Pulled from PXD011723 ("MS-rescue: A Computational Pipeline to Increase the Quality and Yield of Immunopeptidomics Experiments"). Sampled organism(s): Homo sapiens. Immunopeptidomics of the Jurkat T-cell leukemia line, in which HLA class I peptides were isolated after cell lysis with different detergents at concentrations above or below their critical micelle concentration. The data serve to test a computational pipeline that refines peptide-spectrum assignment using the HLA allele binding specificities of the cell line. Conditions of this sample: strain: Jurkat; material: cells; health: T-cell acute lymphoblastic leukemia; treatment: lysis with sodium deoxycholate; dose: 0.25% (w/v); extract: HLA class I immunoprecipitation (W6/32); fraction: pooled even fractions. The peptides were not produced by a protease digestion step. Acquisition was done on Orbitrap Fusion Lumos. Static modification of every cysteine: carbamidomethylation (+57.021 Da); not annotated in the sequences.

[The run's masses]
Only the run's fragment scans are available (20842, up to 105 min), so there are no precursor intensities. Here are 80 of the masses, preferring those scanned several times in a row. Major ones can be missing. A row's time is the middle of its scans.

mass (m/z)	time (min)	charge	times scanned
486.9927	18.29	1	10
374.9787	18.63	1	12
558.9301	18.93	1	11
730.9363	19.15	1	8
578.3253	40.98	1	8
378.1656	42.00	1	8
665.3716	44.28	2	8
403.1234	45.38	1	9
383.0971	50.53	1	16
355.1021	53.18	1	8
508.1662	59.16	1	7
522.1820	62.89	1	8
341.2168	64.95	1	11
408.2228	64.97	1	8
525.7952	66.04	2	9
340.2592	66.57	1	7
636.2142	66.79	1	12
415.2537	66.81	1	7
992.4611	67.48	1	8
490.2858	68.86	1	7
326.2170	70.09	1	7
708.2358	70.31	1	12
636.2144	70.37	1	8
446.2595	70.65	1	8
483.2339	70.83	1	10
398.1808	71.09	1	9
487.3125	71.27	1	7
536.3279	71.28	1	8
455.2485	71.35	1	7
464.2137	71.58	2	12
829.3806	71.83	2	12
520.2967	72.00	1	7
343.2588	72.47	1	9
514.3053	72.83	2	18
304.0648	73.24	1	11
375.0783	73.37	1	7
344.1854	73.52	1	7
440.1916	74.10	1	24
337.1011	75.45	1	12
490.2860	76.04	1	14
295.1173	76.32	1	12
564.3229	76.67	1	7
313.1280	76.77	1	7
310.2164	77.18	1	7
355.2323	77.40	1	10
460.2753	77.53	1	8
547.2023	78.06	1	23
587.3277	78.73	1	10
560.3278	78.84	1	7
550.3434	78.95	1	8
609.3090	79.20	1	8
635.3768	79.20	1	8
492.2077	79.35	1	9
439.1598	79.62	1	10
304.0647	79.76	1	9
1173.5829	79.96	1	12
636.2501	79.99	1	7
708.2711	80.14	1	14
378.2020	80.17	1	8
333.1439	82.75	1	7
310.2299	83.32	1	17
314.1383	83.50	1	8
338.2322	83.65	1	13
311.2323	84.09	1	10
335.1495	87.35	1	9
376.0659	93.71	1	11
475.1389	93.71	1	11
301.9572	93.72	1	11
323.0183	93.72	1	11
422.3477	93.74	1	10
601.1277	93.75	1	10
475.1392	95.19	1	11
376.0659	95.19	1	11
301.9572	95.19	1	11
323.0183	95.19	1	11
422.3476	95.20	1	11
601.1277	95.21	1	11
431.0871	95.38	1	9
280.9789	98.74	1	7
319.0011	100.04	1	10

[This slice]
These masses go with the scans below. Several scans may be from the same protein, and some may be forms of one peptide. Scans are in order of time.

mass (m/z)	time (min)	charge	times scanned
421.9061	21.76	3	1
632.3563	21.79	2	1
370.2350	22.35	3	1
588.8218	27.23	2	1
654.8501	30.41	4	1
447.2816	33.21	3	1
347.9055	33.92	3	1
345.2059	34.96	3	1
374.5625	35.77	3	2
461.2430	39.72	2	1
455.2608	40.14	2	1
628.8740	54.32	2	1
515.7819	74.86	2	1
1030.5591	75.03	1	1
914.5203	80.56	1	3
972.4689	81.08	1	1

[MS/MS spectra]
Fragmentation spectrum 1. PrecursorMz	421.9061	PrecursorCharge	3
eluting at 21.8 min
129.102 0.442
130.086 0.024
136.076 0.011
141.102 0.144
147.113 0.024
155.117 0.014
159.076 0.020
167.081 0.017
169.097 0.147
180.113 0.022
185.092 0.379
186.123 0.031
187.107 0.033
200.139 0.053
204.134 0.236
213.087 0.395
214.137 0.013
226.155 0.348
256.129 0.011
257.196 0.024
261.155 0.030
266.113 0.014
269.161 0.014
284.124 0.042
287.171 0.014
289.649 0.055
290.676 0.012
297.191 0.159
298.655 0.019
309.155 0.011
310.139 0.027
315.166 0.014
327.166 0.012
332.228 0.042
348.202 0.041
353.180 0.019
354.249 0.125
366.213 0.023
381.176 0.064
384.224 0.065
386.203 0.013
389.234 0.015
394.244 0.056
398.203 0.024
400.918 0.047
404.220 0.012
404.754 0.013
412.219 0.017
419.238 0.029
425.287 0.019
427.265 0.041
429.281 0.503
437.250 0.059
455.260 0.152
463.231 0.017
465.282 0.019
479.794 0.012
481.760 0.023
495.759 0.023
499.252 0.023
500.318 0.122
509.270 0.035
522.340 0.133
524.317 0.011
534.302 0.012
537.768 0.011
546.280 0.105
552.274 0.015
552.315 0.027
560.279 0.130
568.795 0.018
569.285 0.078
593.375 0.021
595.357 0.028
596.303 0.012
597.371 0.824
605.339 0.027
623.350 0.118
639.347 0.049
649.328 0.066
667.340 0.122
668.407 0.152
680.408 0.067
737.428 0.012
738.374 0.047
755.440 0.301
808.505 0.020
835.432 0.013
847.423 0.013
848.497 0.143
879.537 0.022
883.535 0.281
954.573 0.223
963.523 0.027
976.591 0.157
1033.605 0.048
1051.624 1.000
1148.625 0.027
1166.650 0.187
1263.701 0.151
Marked peaks: 204.134 [y2 +KG], 332.228 [y3 +K], 429.281 [y4 +P], 500.318 [y5 +A], 597.371 [y6 +P], 668.407 [y7 +A], 755.440 [y8 +S], 883.535 [y9 +K], 954.573 [y10 +A], 1051.624 [y11 +P], 1166.650 [y12 +D], 213.087 [b2 +PD], 310.139 [b3 +P], 381.176 [b4 +A], 509.270 [b5 +K], 596.303 [b6 +S], 298.655 [b6 2+], 667.340 [b7 +A], 835.432 [b9 +PA], 186.123 [y2-H2O], 187.107 [y2-NH3], 290.676 [y6-NH3 2+], 737.428 [y8-H2O], 1033.605 [y11-H2O], 289.649 [b6-H2O 2+], 649.328 [b7-H2O], 185.092 [a2], 353.180 [a4], 639.347 [a7], 1263.701 [prec], 141.102 [PA-CO internal], 159.076 [SA internal], 169.097 [PA internal], 200.139 [AK internal], 226.155 [PK internal], 256.129 [SAP internal], 257.196 [KK internal], 269.161 [AKS-H2O internal], 284.124 [DPA internal], 287.171 [AKS internal], 297.191 [PAK internal], 327.166 [SAPA internal], 354.249 [PKK internal], 384.224 [PAKS internal], 394.244 [PAPK internal], 412.219 [DPAK internal], 425.287 [APKK internal], 455.260 [PAKSA internal], 522.340 [PAPKK internal], 552.315 [PAKSAP internal]
Call: PDPAKSAPAPKKG - near certain, 99%

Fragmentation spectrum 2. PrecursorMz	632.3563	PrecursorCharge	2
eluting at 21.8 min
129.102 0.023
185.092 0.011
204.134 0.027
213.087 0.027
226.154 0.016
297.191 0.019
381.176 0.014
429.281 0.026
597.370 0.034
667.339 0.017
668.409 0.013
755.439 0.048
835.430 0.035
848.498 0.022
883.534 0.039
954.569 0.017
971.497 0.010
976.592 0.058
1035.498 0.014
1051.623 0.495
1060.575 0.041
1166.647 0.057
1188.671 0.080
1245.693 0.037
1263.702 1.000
Same neutral mass as scan 1, in a different charge state and at about the same time. The peaks in common include that scan's y4, y6, y7, y8, y9, y10, y11 and y12.
Marked peaks: 204.134 [y2 +KG], 429.281 [y4 +PK], 597.370 [y6 +PA], 668.409 [y7 +A], 755.439 [y8 +S], 883.534 [y9 +K], 954.569 [y10 +A], 1051.623 [y11 +P], 1166.647 [y12 +D], 213.087 [b2 +PD], 381.176 [b4 +PA], 667.339 [b7 +KSA], 835.430 [b9 +PA], 1060.575 [b11 +PK], 1188.671 [b12 +K], 185.092 [a2], 1263.702 [prec], 226.154 [PK internal], 297.191 [PAK internal]
Call: PDPAKSAPAPKKG - near certain, 99%

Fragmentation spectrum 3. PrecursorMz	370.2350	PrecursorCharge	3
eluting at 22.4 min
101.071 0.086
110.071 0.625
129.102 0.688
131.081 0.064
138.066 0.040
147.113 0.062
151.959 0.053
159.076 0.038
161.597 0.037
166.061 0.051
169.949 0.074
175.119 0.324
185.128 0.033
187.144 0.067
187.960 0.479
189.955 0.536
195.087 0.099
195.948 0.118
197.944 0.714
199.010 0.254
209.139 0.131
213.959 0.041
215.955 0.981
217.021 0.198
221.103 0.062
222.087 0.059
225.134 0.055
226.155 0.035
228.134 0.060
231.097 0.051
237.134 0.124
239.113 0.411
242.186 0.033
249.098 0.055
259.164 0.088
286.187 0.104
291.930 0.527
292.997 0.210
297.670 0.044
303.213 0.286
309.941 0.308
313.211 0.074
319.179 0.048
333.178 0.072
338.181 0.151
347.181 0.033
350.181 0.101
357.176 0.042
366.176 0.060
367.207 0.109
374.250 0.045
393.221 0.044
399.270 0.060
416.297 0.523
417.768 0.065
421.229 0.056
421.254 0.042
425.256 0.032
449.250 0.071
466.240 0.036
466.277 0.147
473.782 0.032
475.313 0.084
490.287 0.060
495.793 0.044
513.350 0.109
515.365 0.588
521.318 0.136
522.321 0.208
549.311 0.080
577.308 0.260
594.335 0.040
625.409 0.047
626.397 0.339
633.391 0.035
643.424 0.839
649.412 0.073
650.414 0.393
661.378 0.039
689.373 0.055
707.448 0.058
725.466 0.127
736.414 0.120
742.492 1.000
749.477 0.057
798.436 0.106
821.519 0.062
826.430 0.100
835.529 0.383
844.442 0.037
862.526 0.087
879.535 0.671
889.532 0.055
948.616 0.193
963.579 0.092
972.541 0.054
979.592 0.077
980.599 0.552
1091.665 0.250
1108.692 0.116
Marked peaks: 175.119 [y1 +R], 303.213 [y2 +K], 416.297 [y3 +I], 515.365 [y4 +V], 643.424 [y5 +Q], 742.492 [y6 +V], 980.599 [y8 +TH], 367.207 [b3 +KTH], 466.277 [b4 +V], 594.335 [b5 +Q], 297.670 [b5 2+], 286.187 [y2-NH3], 399.270 [y3-NH3], 626.397 [y5-NH3], 725.466 [y6-NH3], 862.526 [y7-NH3], 963.579 [y8-NH3], 350.181 [b3-NH3], 449.250 [b4-NH3], 577.308 [b5-NH3], 1108.692 [prec], 338.181 [THV internal], 466.240 [THVQ internal], 101.071 [Q immonium], 110.071 [H immonium]
Call: KTHVQVIKR - near certain, 99%

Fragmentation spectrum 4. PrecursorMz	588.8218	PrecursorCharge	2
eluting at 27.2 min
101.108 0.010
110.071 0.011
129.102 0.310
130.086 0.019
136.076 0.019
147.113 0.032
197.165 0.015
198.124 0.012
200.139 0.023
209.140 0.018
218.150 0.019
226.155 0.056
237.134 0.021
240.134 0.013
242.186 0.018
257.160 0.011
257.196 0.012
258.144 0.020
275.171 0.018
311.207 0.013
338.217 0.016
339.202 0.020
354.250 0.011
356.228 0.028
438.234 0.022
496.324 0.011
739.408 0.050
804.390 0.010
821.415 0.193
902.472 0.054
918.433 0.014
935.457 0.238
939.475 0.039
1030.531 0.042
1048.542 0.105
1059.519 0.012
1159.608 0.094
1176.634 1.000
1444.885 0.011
Marked peaks: 147.113 [y1 +K], 275.171 [y2 +Q], 438.234 [y3 +Y], 821.415 [y7], 935.457 [y8 +N], 1048.542 [y9 +I], 242.186 [b2 +KI], 356.228 [b3 +N], 739.408 [b7], 902.472 [b8 +Y], 1030.531 [b9 +Q], 129.102 [y1-H2O], 130.086 [y1-NH3], 257.160 [y2-H2O], 258.144 [y2-NH3], 804.390 [y7-NH3], 918.433 [y8-NH3], 338.217 [b3-H2O], 339.202 [b3-NH3], 101.108 [a1], 1176.634 [prec], 136.076 [Y immonium]
Call: KINPNTAYQK - near certain, 99%

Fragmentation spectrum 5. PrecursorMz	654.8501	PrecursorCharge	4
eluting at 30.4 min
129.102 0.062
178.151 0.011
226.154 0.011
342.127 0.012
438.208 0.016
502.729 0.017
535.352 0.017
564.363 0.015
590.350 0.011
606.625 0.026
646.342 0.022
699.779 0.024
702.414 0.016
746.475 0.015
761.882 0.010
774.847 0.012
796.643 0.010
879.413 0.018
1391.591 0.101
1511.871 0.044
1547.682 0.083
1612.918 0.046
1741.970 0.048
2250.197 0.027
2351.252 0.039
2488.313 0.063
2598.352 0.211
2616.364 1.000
Marked peaks: 746.475 [y6], 535.352 [y9 2+ +PLI], 1511.871 [y14], 1612.918 [y15 +T], 1741.970 [y16 +E], 2250.197 [y20], 2351.252 [y21 +T], 2488.313 [y22 +H], 438.208 [b8 2+], 502.729 [b9 2+ +E], 1391.591 [b13], 1547.682 [b15 +VG], 879.413 [b17 2+ +PL], 2616.364 [prec]
Call: GAHTKHNEETGDNVGPLIIKKKET - very likely, 90%

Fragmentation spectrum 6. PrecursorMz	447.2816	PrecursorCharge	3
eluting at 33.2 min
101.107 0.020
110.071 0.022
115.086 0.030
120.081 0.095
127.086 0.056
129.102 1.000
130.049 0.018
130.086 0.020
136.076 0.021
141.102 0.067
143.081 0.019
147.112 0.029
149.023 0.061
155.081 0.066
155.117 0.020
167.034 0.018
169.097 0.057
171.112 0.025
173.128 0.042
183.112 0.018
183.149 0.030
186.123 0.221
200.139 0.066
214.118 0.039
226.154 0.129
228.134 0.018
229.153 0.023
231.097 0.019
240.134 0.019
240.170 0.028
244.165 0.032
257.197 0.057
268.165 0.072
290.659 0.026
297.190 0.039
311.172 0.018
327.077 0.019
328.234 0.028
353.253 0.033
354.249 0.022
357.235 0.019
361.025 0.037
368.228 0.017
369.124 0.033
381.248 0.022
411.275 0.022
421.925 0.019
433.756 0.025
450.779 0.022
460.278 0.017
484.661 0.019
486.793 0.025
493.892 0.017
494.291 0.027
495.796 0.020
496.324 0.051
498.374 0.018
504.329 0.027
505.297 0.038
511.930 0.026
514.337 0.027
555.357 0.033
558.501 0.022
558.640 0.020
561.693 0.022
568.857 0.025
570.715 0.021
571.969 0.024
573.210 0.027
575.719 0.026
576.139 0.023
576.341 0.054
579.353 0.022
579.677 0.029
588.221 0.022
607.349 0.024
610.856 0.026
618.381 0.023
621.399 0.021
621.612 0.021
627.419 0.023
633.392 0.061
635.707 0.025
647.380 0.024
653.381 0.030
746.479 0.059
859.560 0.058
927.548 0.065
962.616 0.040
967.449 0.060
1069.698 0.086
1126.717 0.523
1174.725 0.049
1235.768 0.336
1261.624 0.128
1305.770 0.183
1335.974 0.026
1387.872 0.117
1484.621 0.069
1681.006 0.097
Marked peaks: 505.297 [y4], 633.392 [y5 +K], 746.479 [y6 +I], 859.560 [y7 +I], 1069.698 [y9 +PL], 357.235 [y9 3+], 1126.717 [y10 +G], 214.118 [b2 +NV], 231.097 [y2-H2O], 186.123 [a2], 268.165 [GPL internal], 381.248 [GPLI internal], 498.374 [IKKK internal], 514.337 [KKKE internal], 101.107 [K immonium]
Call: NVGPLIIKKKET - near certain, 99%

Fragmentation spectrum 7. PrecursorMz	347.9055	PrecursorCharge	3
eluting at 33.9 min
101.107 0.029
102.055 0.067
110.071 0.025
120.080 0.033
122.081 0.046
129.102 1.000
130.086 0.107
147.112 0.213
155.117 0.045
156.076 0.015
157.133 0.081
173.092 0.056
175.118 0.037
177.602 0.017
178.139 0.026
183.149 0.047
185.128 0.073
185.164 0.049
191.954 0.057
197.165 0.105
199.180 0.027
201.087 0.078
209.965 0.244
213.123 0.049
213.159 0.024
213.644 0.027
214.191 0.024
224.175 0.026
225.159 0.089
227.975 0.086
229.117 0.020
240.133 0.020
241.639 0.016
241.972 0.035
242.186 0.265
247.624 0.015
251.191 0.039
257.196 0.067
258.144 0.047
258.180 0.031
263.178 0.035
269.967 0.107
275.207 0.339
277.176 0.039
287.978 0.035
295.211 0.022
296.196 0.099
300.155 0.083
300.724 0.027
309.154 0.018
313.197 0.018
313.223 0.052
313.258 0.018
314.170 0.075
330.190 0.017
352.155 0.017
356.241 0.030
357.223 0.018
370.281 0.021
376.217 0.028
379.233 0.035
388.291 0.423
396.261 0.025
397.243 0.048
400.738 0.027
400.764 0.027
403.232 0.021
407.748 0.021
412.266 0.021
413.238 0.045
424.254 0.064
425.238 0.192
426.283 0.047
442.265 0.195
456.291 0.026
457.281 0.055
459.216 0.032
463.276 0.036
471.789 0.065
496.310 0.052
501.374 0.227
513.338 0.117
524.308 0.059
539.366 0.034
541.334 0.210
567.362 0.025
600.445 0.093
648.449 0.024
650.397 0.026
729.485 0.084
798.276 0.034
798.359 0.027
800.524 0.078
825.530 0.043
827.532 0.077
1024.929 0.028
Marked peaks: 147.112 [y1 +K], 275.207 [y2 +K], 388.291 [y3 +L], 501.374 [y4 +I], 251.191 [y4 2+], 600.445 [y5 +V], 300.724 [y5 2+], 729.485 [y6 +E], 800.524 [y7 +A], 400.764 [y7 2+], 242.186 [b2 +KL], 313.223 [b3 +A], 442.265 [b4 +E], 541.334 [b5 +V], 129.102 [y1-H2O], 130.086 [y1-NH3], 257.196 [y2-H2O], 258.180 [y2-NH3], 370.281 [y3-H2O], 356.241 [y6-H2O 2+], 224.175 [b2-H2O], 225.159 [b2-NH3], 295.211 [b3-H2O], 296.196 [b3-NH3], 424.254 [b4-H2O], 425.238 [b4-NH3], 213.123 [b4-NH3 2+], 524.308 [b5-NH3], 101.107 [a1], 214.191 [a2], 513.338 [a5], 157.133 [LA-CO internal], 173.092 [AE-CO internal], 185.128 [LA internal], 185.164 [VI-CO internal], 201.087 [AE internal], 213.159 [VI internal], 229.117 [EV internal], 300.155 [AEV internal], 314.170 [LAE internal], 413.238 [LAEV internal], 102.055 [E immonium]
Call: KLAEVILKK - near certain, 99%

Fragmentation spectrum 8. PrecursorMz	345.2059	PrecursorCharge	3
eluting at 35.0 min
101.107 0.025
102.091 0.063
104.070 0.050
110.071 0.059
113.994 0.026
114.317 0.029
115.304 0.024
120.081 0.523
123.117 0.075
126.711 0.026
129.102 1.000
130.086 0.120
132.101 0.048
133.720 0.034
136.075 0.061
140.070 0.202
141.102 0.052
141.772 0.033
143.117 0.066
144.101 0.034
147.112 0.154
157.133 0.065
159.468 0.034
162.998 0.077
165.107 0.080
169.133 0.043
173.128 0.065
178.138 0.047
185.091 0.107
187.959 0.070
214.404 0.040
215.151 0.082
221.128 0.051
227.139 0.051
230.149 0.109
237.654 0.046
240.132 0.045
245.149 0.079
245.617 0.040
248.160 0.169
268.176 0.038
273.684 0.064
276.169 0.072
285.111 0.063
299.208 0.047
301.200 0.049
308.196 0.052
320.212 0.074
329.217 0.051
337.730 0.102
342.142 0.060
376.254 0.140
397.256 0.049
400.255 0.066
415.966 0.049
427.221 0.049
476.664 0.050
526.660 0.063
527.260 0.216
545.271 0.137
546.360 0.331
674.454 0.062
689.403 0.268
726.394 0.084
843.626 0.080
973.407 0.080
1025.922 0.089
Marked peaks: 147.112 [y1 +K], 248.160 [y2 +T], 376.254 [y3 +K], 546.360 [y5 +GL], 273.684 [y5 2+], 674.454 [y6 +K], 337.730 [y6 2+], 308.196 [y8 3+ +TF], 545.271 [b5], 129.102 [y1-H2O], 130.086 [y1-NH3], 230.149 [y2-H2O], 329.217 [y6-NH3 2+], 342.142 [b3-H2O], 527.260 [b5-H2O], 185.091 [a2], 299.208 [KGL internal], 400.255 [GLKT internal], 101.107 [K immonium], 120.081 [F immonium]
Call: (-17.03)-QTFKGLKTK - near certain, 99%

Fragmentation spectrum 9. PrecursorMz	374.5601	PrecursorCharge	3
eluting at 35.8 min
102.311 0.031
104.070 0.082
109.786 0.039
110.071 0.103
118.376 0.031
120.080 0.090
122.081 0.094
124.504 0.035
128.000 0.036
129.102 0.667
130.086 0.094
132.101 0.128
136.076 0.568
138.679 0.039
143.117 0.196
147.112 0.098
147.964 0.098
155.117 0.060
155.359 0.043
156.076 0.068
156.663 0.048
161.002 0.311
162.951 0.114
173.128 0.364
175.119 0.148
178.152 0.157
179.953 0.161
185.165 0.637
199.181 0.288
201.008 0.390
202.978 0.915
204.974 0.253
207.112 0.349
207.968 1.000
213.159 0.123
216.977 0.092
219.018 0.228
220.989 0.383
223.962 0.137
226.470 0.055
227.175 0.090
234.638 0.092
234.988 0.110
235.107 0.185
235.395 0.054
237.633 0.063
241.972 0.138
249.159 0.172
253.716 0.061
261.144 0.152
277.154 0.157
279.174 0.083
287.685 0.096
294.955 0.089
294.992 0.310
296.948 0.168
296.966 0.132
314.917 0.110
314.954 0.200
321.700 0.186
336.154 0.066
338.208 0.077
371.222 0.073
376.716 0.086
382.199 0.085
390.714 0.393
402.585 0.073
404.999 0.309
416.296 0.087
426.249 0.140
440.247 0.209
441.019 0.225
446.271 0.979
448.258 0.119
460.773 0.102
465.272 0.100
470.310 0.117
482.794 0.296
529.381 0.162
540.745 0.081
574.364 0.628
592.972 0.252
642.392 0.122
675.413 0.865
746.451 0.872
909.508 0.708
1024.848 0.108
Marked peaks: 175.119 [y1 +R], 446.271 [y4 +GIT], 574.364 [y5 +K], 287.685 [y5 2+], 675.413 [y6 +T], 338.208 [y6 2+], 746.451 [y7 +A], 909.508 [y8 +Y], 213.159 [b2 +VI], 279.174 [y5-NH3 2+], 465.272 [b9-H2O 2+], 185.165 [a2], 336.154 [YAT internal], 136.076 [Y immonium]
Call: VIYATKGITR - near certain, 99%

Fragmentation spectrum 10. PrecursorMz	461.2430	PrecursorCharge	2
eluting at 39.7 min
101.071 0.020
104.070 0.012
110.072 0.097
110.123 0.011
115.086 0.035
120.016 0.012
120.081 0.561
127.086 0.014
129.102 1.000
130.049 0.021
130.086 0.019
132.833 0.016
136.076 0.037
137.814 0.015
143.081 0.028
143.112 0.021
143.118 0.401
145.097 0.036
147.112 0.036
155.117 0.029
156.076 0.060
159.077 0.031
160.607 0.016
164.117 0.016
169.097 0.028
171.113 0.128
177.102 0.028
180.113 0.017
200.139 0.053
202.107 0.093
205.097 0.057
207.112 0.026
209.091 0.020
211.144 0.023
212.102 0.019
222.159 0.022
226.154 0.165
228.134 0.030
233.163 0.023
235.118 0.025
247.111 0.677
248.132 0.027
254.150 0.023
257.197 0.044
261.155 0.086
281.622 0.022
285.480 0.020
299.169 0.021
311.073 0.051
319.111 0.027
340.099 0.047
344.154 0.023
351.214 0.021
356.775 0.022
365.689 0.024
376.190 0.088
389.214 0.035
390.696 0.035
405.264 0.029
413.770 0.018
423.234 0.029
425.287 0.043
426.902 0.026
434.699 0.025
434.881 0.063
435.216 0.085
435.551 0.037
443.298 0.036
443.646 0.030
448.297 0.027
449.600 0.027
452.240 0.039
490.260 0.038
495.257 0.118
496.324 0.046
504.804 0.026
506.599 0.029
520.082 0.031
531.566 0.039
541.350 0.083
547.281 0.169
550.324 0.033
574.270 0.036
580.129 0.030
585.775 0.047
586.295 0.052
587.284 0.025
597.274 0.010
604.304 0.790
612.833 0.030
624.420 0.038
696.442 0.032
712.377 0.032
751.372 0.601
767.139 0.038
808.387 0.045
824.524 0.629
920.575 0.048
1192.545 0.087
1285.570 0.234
Marked peaks: 147.112 [y1 +K], 261.155 [y2 +N], 389.214 [y3 +Q], 490.260 [y4 +T], 547.281 [y5 +G], 604.304 [y6 +G], 751.372 [y7 +F], 376.190 [y7 2+], 171.113 [b2 +GL], 129.102 [y1-H2O], 130.086 [y1-NH3], 586.295 [y6-H2O], 143.118 [a2], 452.240 [prec-H2O 2+], 344.154 [TQN internal], 101.071 [Q immonium], 120.081 [F immonium]
Call: GLFGGTQNK - near certain, 99%

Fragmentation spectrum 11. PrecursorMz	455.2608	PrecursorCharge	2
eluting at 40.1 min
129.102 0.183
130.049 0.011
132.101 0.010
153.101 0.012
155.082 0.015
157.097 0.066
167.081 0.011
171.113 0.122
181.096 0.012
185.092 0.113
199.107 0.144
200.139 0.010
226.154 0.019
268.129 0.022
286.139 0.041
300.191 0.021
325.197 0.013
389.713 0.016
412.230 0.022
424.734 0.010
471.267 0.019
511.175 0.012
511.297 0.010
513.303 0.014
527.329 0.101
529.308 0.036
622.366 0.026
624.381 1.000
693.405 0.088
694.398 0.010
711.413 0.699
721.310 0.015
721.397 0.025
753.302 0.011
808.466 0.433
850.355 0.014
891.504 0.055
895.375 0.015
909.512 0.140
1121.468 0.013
Marked peaks: 132.101 [y1 +L], 300.191 [y3 +PA], 527.329 [y5 +AR], 624.381 [y6 +P], 711.413 [y7 +S], 808.466 [y8 +P], 199.107 [b2 +TP], 286.139 [b3 +S], 389.713 [b8 2+], 693.405 [y7-H2O], 181.096 [b2-H2O], 268.129 [b3-H2O], 171.113 [a2], 909.512 [prec], 157.097 [PS-CO internal], 167.081 [PS-H2O internal], 185.092 [PS internal], 325.197 [PAR internal], 412.230 [SPAR internal]
Call: TPSPARPAL - near certain, 98%

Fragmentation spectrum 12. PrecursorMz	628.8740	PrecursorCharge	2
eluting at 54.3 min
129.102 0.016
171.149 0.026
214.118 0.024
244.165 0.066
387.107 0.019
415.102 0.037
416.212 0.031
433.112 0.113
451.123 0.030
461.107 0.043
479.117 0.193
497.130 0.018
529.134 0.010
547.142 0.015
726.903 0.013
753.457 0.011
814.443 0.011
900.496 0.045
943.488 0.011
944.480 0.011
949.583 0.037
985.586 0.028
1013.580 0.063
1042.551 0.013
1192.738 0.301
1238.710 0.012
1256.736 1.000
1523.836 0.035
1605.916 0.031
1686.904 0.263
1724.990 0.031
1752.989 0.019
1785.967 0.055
Marked peaks: 244.165 [y2 +PK], 753.457 [b7], 900.496 [b8 +M(+15.99)], 1013.580 [b9 +L], 129.102 [y1-H2O], 949.583 [b9-CH4SO], 985.586 [a9], 1256.736 [prec]
Call: RVLPSSLM(+15.99)LPK - likely, 65%; or VNMADKKILKP - long shot, 10%
More than one sequence is compatible with the scan.

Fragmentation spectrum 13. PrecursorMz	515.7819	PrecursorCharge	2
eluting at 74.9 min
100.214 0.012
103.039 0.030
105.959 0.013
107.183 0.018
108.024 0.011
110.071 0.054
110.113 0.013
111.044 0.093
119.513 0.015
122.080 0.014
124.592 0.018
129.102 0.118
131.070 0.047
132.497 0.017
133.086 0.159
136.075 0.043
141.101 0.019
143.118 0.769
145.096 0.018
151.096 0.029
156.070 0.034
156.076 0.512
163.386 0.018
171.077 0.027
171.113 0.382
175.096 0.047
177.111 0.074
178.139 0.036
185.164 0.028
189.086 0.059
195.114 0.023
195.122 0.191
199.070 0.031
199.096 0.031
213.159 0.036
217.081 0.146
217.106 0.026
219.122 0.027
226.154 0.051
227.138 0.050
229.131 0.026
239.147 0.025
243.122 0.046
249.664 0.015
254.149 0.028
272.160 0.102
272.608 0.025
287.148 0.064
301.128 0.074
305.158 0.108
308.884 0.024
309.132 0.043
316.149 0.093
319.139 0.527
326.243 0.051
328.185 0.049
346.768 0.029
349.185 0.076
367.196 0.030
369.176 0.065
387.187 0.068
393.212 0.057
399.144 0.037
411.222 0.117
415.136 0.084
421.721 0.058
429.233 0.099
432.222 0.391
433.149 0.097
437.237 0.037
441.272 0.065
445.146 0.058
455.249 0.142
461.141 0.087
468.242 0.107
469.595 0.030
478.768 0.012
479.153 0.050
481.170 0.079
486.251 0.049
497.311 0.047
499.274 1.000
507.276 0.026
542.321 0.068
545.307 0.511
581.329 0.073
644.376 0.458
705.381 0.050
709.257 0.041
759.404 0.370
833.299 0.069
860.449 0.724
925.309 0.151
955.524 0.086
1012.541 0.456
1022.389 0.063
Marked peaks: 156.076 [y1 +H], 319.139 [y2 +Y], 432.222 [y3 +L], 545.307 [y4 +I], 644.376 [y5 +V], 759.404 [y6 +D], 860.449 [y7 +T], 171.113 [b2 +GL], 272.160 [b3 +T], 387.187 [b4 +D], 486.251 [b5 +V], 301.128 [y2-H2O], 421.721 [y7-H2O 2+], 955.524 [y8-H2O], 254.149 [b3-H2O], 369.176 [b4-H2O], 468.242 [b5-H2O], 581.329 [b6-H2O], 143.118 [a2], 185.164 [VI-CO internal], 189.086 [TD-CO internal], 199.070 [TD-H2O internal], 213.159 [VI internal], 217.081 [TD internal], 316.149 [TDV internal], 326.243 [VIL internal], 328.185 [DVI internal], 429.233 [LTDV internal], 441.272 [DVIL internal], 110.071 [H immonium], 136.075 [Y immonium]
Call: GLTDVILYH - near certain, 99%

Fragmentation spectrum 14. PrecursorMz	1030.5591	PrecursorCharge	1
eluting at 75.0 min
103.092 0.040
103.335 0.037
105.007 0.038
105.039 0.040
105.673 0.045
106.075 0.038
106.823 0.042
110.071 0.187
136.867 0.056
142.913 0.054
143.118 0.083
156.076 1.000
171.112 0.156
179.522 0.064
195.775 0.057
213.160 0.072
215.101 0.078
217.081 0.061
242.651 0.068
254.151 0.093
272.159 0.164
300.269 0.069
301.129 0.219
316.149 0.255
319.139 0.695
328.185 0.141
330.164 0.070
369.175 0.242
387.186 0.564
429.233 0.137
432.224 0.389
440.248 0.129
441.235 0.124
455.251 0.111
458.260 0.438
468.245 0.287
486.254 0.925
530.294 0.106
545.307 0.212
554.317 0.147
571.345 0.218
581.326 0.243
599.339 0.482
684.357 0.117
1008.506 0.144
The same neutral mass as scan 13, at another charge and at about the same time. The peaks in common include that scan's b2, b3, b4, b5, y1, y2, y3 and y4.
Marked peaks: 156.076 [y1 +H], 319.139 [y2 +Y], 432.224 [y3 +L], 545.307 [y4 +I], 171.112 [b2 +GL], 272.159 [b3 +T], 387.186 [b4 +D], 486.254 [b5 +V], 599.339 [b6 +I], 301.129 [y2-H2O], 369.175 [b4-H2O], 468.245 [b5-H2O], 581.326 [b6-H2O], 143.118 [a2], 458.260 [a5], 571.345 [a6], 213.160 [VI internal], 215.101 [DV internal], 217.081 [TD internal], 316.149 [TDV internal], 328.185 [DVI internal], 330.164 [LTD internal], 429.233 [LTDV internal], 110.071 [H immonium]
Call: GLTDVILYH - near certain, 99%

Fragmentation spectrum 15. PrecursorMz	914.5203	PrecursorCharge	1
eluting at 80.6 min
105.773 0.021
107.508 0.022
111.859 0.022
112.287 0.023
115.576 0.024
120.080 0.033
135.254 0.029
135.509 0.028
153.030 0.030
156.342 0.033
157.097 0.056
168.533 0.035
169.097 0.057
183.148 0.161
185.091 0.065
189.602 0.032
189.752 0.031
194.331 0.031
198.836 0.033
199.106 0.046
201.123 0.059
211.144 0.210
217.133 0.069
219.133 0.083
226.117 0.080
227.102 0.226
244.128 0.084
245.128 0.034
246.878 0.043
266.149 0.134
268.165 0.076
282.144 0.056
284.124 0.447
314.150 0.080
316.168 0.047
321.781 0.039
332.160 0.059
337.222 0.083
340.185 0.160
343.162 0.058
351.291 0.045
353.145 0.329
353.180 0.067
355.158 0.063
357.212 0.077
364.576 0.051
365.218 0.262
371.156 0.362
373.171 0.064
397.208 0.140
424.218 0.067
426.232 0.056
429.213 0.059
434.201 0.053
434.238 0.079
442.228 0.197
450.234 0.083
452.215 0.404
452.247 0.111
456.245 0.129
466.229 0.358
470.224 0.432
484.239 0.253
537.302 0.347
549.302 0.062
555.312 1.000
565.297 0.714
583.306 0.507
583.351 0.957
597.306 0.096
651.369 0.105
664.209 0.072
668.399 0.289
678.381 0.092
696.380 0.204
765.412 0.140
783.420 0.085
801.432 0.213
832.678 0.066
Marked peaks: 219.133 [y2 +SL], 801.432 [y8], 211.144 [b2 +LP], 340.185 [b3 +E], 397.208 [b4 +G], 484.239 [b5 +S], 583.306 [b6 +V], 783.420 [b8 +IS], 201.123 [y2-H2O], 466.229 [b5-H2O], 565.297 [b6-H2O], 678.381 [b7-H2O], 765.412 [b8-H2O], 183.148 [a2], 456.245 [a5], 555.312 [a6], 226.117 [GSV-H2O internal], 244.128 [GSV internal], 284.124 [PEG internal], 357.212 [GSVI internal], 371.156 [PEGS internal], 373.171 [EGSV internal], 470.224 [PEGSV internal]
Call: LPEGSVISL - near certain, 99%

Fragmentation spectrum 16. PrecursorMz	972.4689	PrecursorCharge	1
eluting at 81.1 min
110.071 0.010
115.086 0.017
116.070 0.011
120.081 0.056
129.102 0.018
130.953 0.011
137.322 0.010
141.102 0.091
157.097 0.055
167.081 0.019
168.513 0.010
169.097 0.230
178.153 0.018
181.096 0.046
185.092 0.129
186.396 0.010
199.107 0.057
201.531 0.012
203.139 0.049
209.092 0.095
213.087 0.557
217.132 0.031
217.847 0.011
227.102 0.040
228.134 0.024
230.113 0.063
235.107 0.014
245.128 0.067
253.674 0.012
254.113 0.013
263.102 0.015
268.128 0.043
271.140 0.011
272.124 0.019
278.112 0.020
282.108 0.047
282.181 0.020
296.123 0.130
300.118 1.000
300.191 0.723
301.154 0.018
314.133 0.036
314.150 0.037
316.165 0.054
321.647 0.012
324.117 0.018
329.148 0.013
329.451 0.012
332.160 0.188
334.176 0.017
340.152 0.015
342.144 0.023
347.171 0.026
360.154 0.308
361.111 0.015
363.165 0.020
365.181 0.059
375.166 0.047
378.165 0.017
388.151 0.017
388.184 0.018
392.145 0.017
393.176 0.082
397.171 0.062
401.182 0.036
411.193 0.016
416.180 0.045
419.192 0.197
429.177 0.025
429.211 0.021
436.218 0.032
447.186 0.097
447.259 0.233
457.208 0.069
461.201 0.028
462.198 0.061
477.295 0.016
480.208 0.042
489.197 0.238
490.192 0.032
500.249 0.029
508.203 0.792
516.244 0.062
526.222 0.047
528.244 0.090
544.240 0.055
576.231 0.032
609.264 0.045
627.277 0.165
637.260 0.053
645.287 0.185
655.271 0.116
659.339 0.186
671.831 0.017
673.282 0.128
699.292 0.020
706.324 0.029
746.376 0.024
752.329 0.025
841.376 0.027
Marked peaks: 203.139 [y2 +AL], 300.191 [y3 +P], 447.259 [y4 +F], 659.339 [y6 +PD], 746.376 [y7 +S], 227.102 [b2 +EP], 314.133 [b3 +S], 673.282 [b6 +PDF], 841.376 [b8 +PA], 282.181 [y3-H2O], 393.176 [b4-H2O], 508.203 [b5-H2O], 655.271 [b6-H2O], 752.329 [b7-H2O], 199.107 [a2], 645.287 [a6], 282.108 [SPD-H2O internal], 300.118 [SPD internal], 316.165 [FPA internal], 360.154 [PDF internal], 397.171 [PSPD internal], 447.186 [SPDF internal], 457.208 [PDFP internal], 528.244 [PDFPA internal], 544.240 [PSPDF internal], 120.081 [F immonium]
Call: EPSPDFPAL - near certain, 99%

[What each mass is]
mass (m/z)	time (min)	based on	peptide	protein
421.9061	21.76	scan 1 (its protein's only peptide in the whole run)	PDPAKSAPAPKKG	H2BC9 (or a close relative) (rests on one peptide)
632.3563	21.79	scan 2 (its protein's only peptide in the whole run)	PDPAKSAPAPKKG	H2BC9 (or a close relative) (rests on one peptide)
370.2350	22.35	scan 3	KTHVQVIKR	HDAC7
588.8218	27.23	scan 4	KINPNTAYQK	PPP4R3B (or a close relative)
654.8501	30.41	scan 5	GAHTKHNEETGDNVGPLIIKKKET	CISD1
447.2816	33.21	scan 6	NVGPLIIKKKET	CISD1
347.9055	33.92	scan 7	KLAEVILKK	HDAC7
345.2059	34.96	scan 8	(-17.03)-QTFKGLKTK	PPP4R3B
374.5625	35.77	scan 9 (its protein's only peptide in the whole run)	VIYATKGITR	POLR1A (rests on one peptide)
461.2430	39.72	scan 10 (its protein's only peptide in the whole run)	GLFGGTQNK	NUP54 (rests on one peptide)
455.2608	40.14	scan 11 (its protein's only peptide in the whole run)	TPSPARPAL	CDT1 (rests on one peptide)
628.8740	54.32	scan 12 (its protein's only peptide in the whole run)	RVLPSSLM(+15.99)LPK (uncertain)	CLYBL, if the peptide is right (rests on one peptide)
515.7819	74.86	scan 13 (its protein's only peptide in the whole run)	GLTDVILYH	SYNCRIP (rests on one peptide)
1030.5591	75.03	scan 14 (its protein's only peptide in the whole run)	GLTDVILYH	SYNCRIP (rests on one peptide)
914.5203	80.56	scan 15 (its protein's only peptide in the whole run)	LPEGSVISL	EIF2B5 (rests on one peptide)
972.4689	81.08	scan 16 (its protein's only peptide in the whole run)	EPSPDFPAL	PIK3R2 (rests on one peptide)

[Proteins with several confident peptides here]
- Scans 3 and 7: 2 peptides of Histone deacetylase 7 (HDAC7, Q8WUI4). These scans cover residues 88-96 and 382-390 of its 952 residues.
- Scans 4 and 8: 2 peptides of Serine/threonine-protein phosphatase 4 regulatory subunit 3B (PPP4R3B, Q5MIZ7). These scans cover residues 55-64 and 670-678 of its 849 residues. 1 of the peptides could also come from a close relative.
- Scans 5 and 6: 2 peptides of CDGSH iron-sulfur domain-containing protein 1 (CISD1, Q9NZ45). These scans cover residues 85-108 of its 108 residues.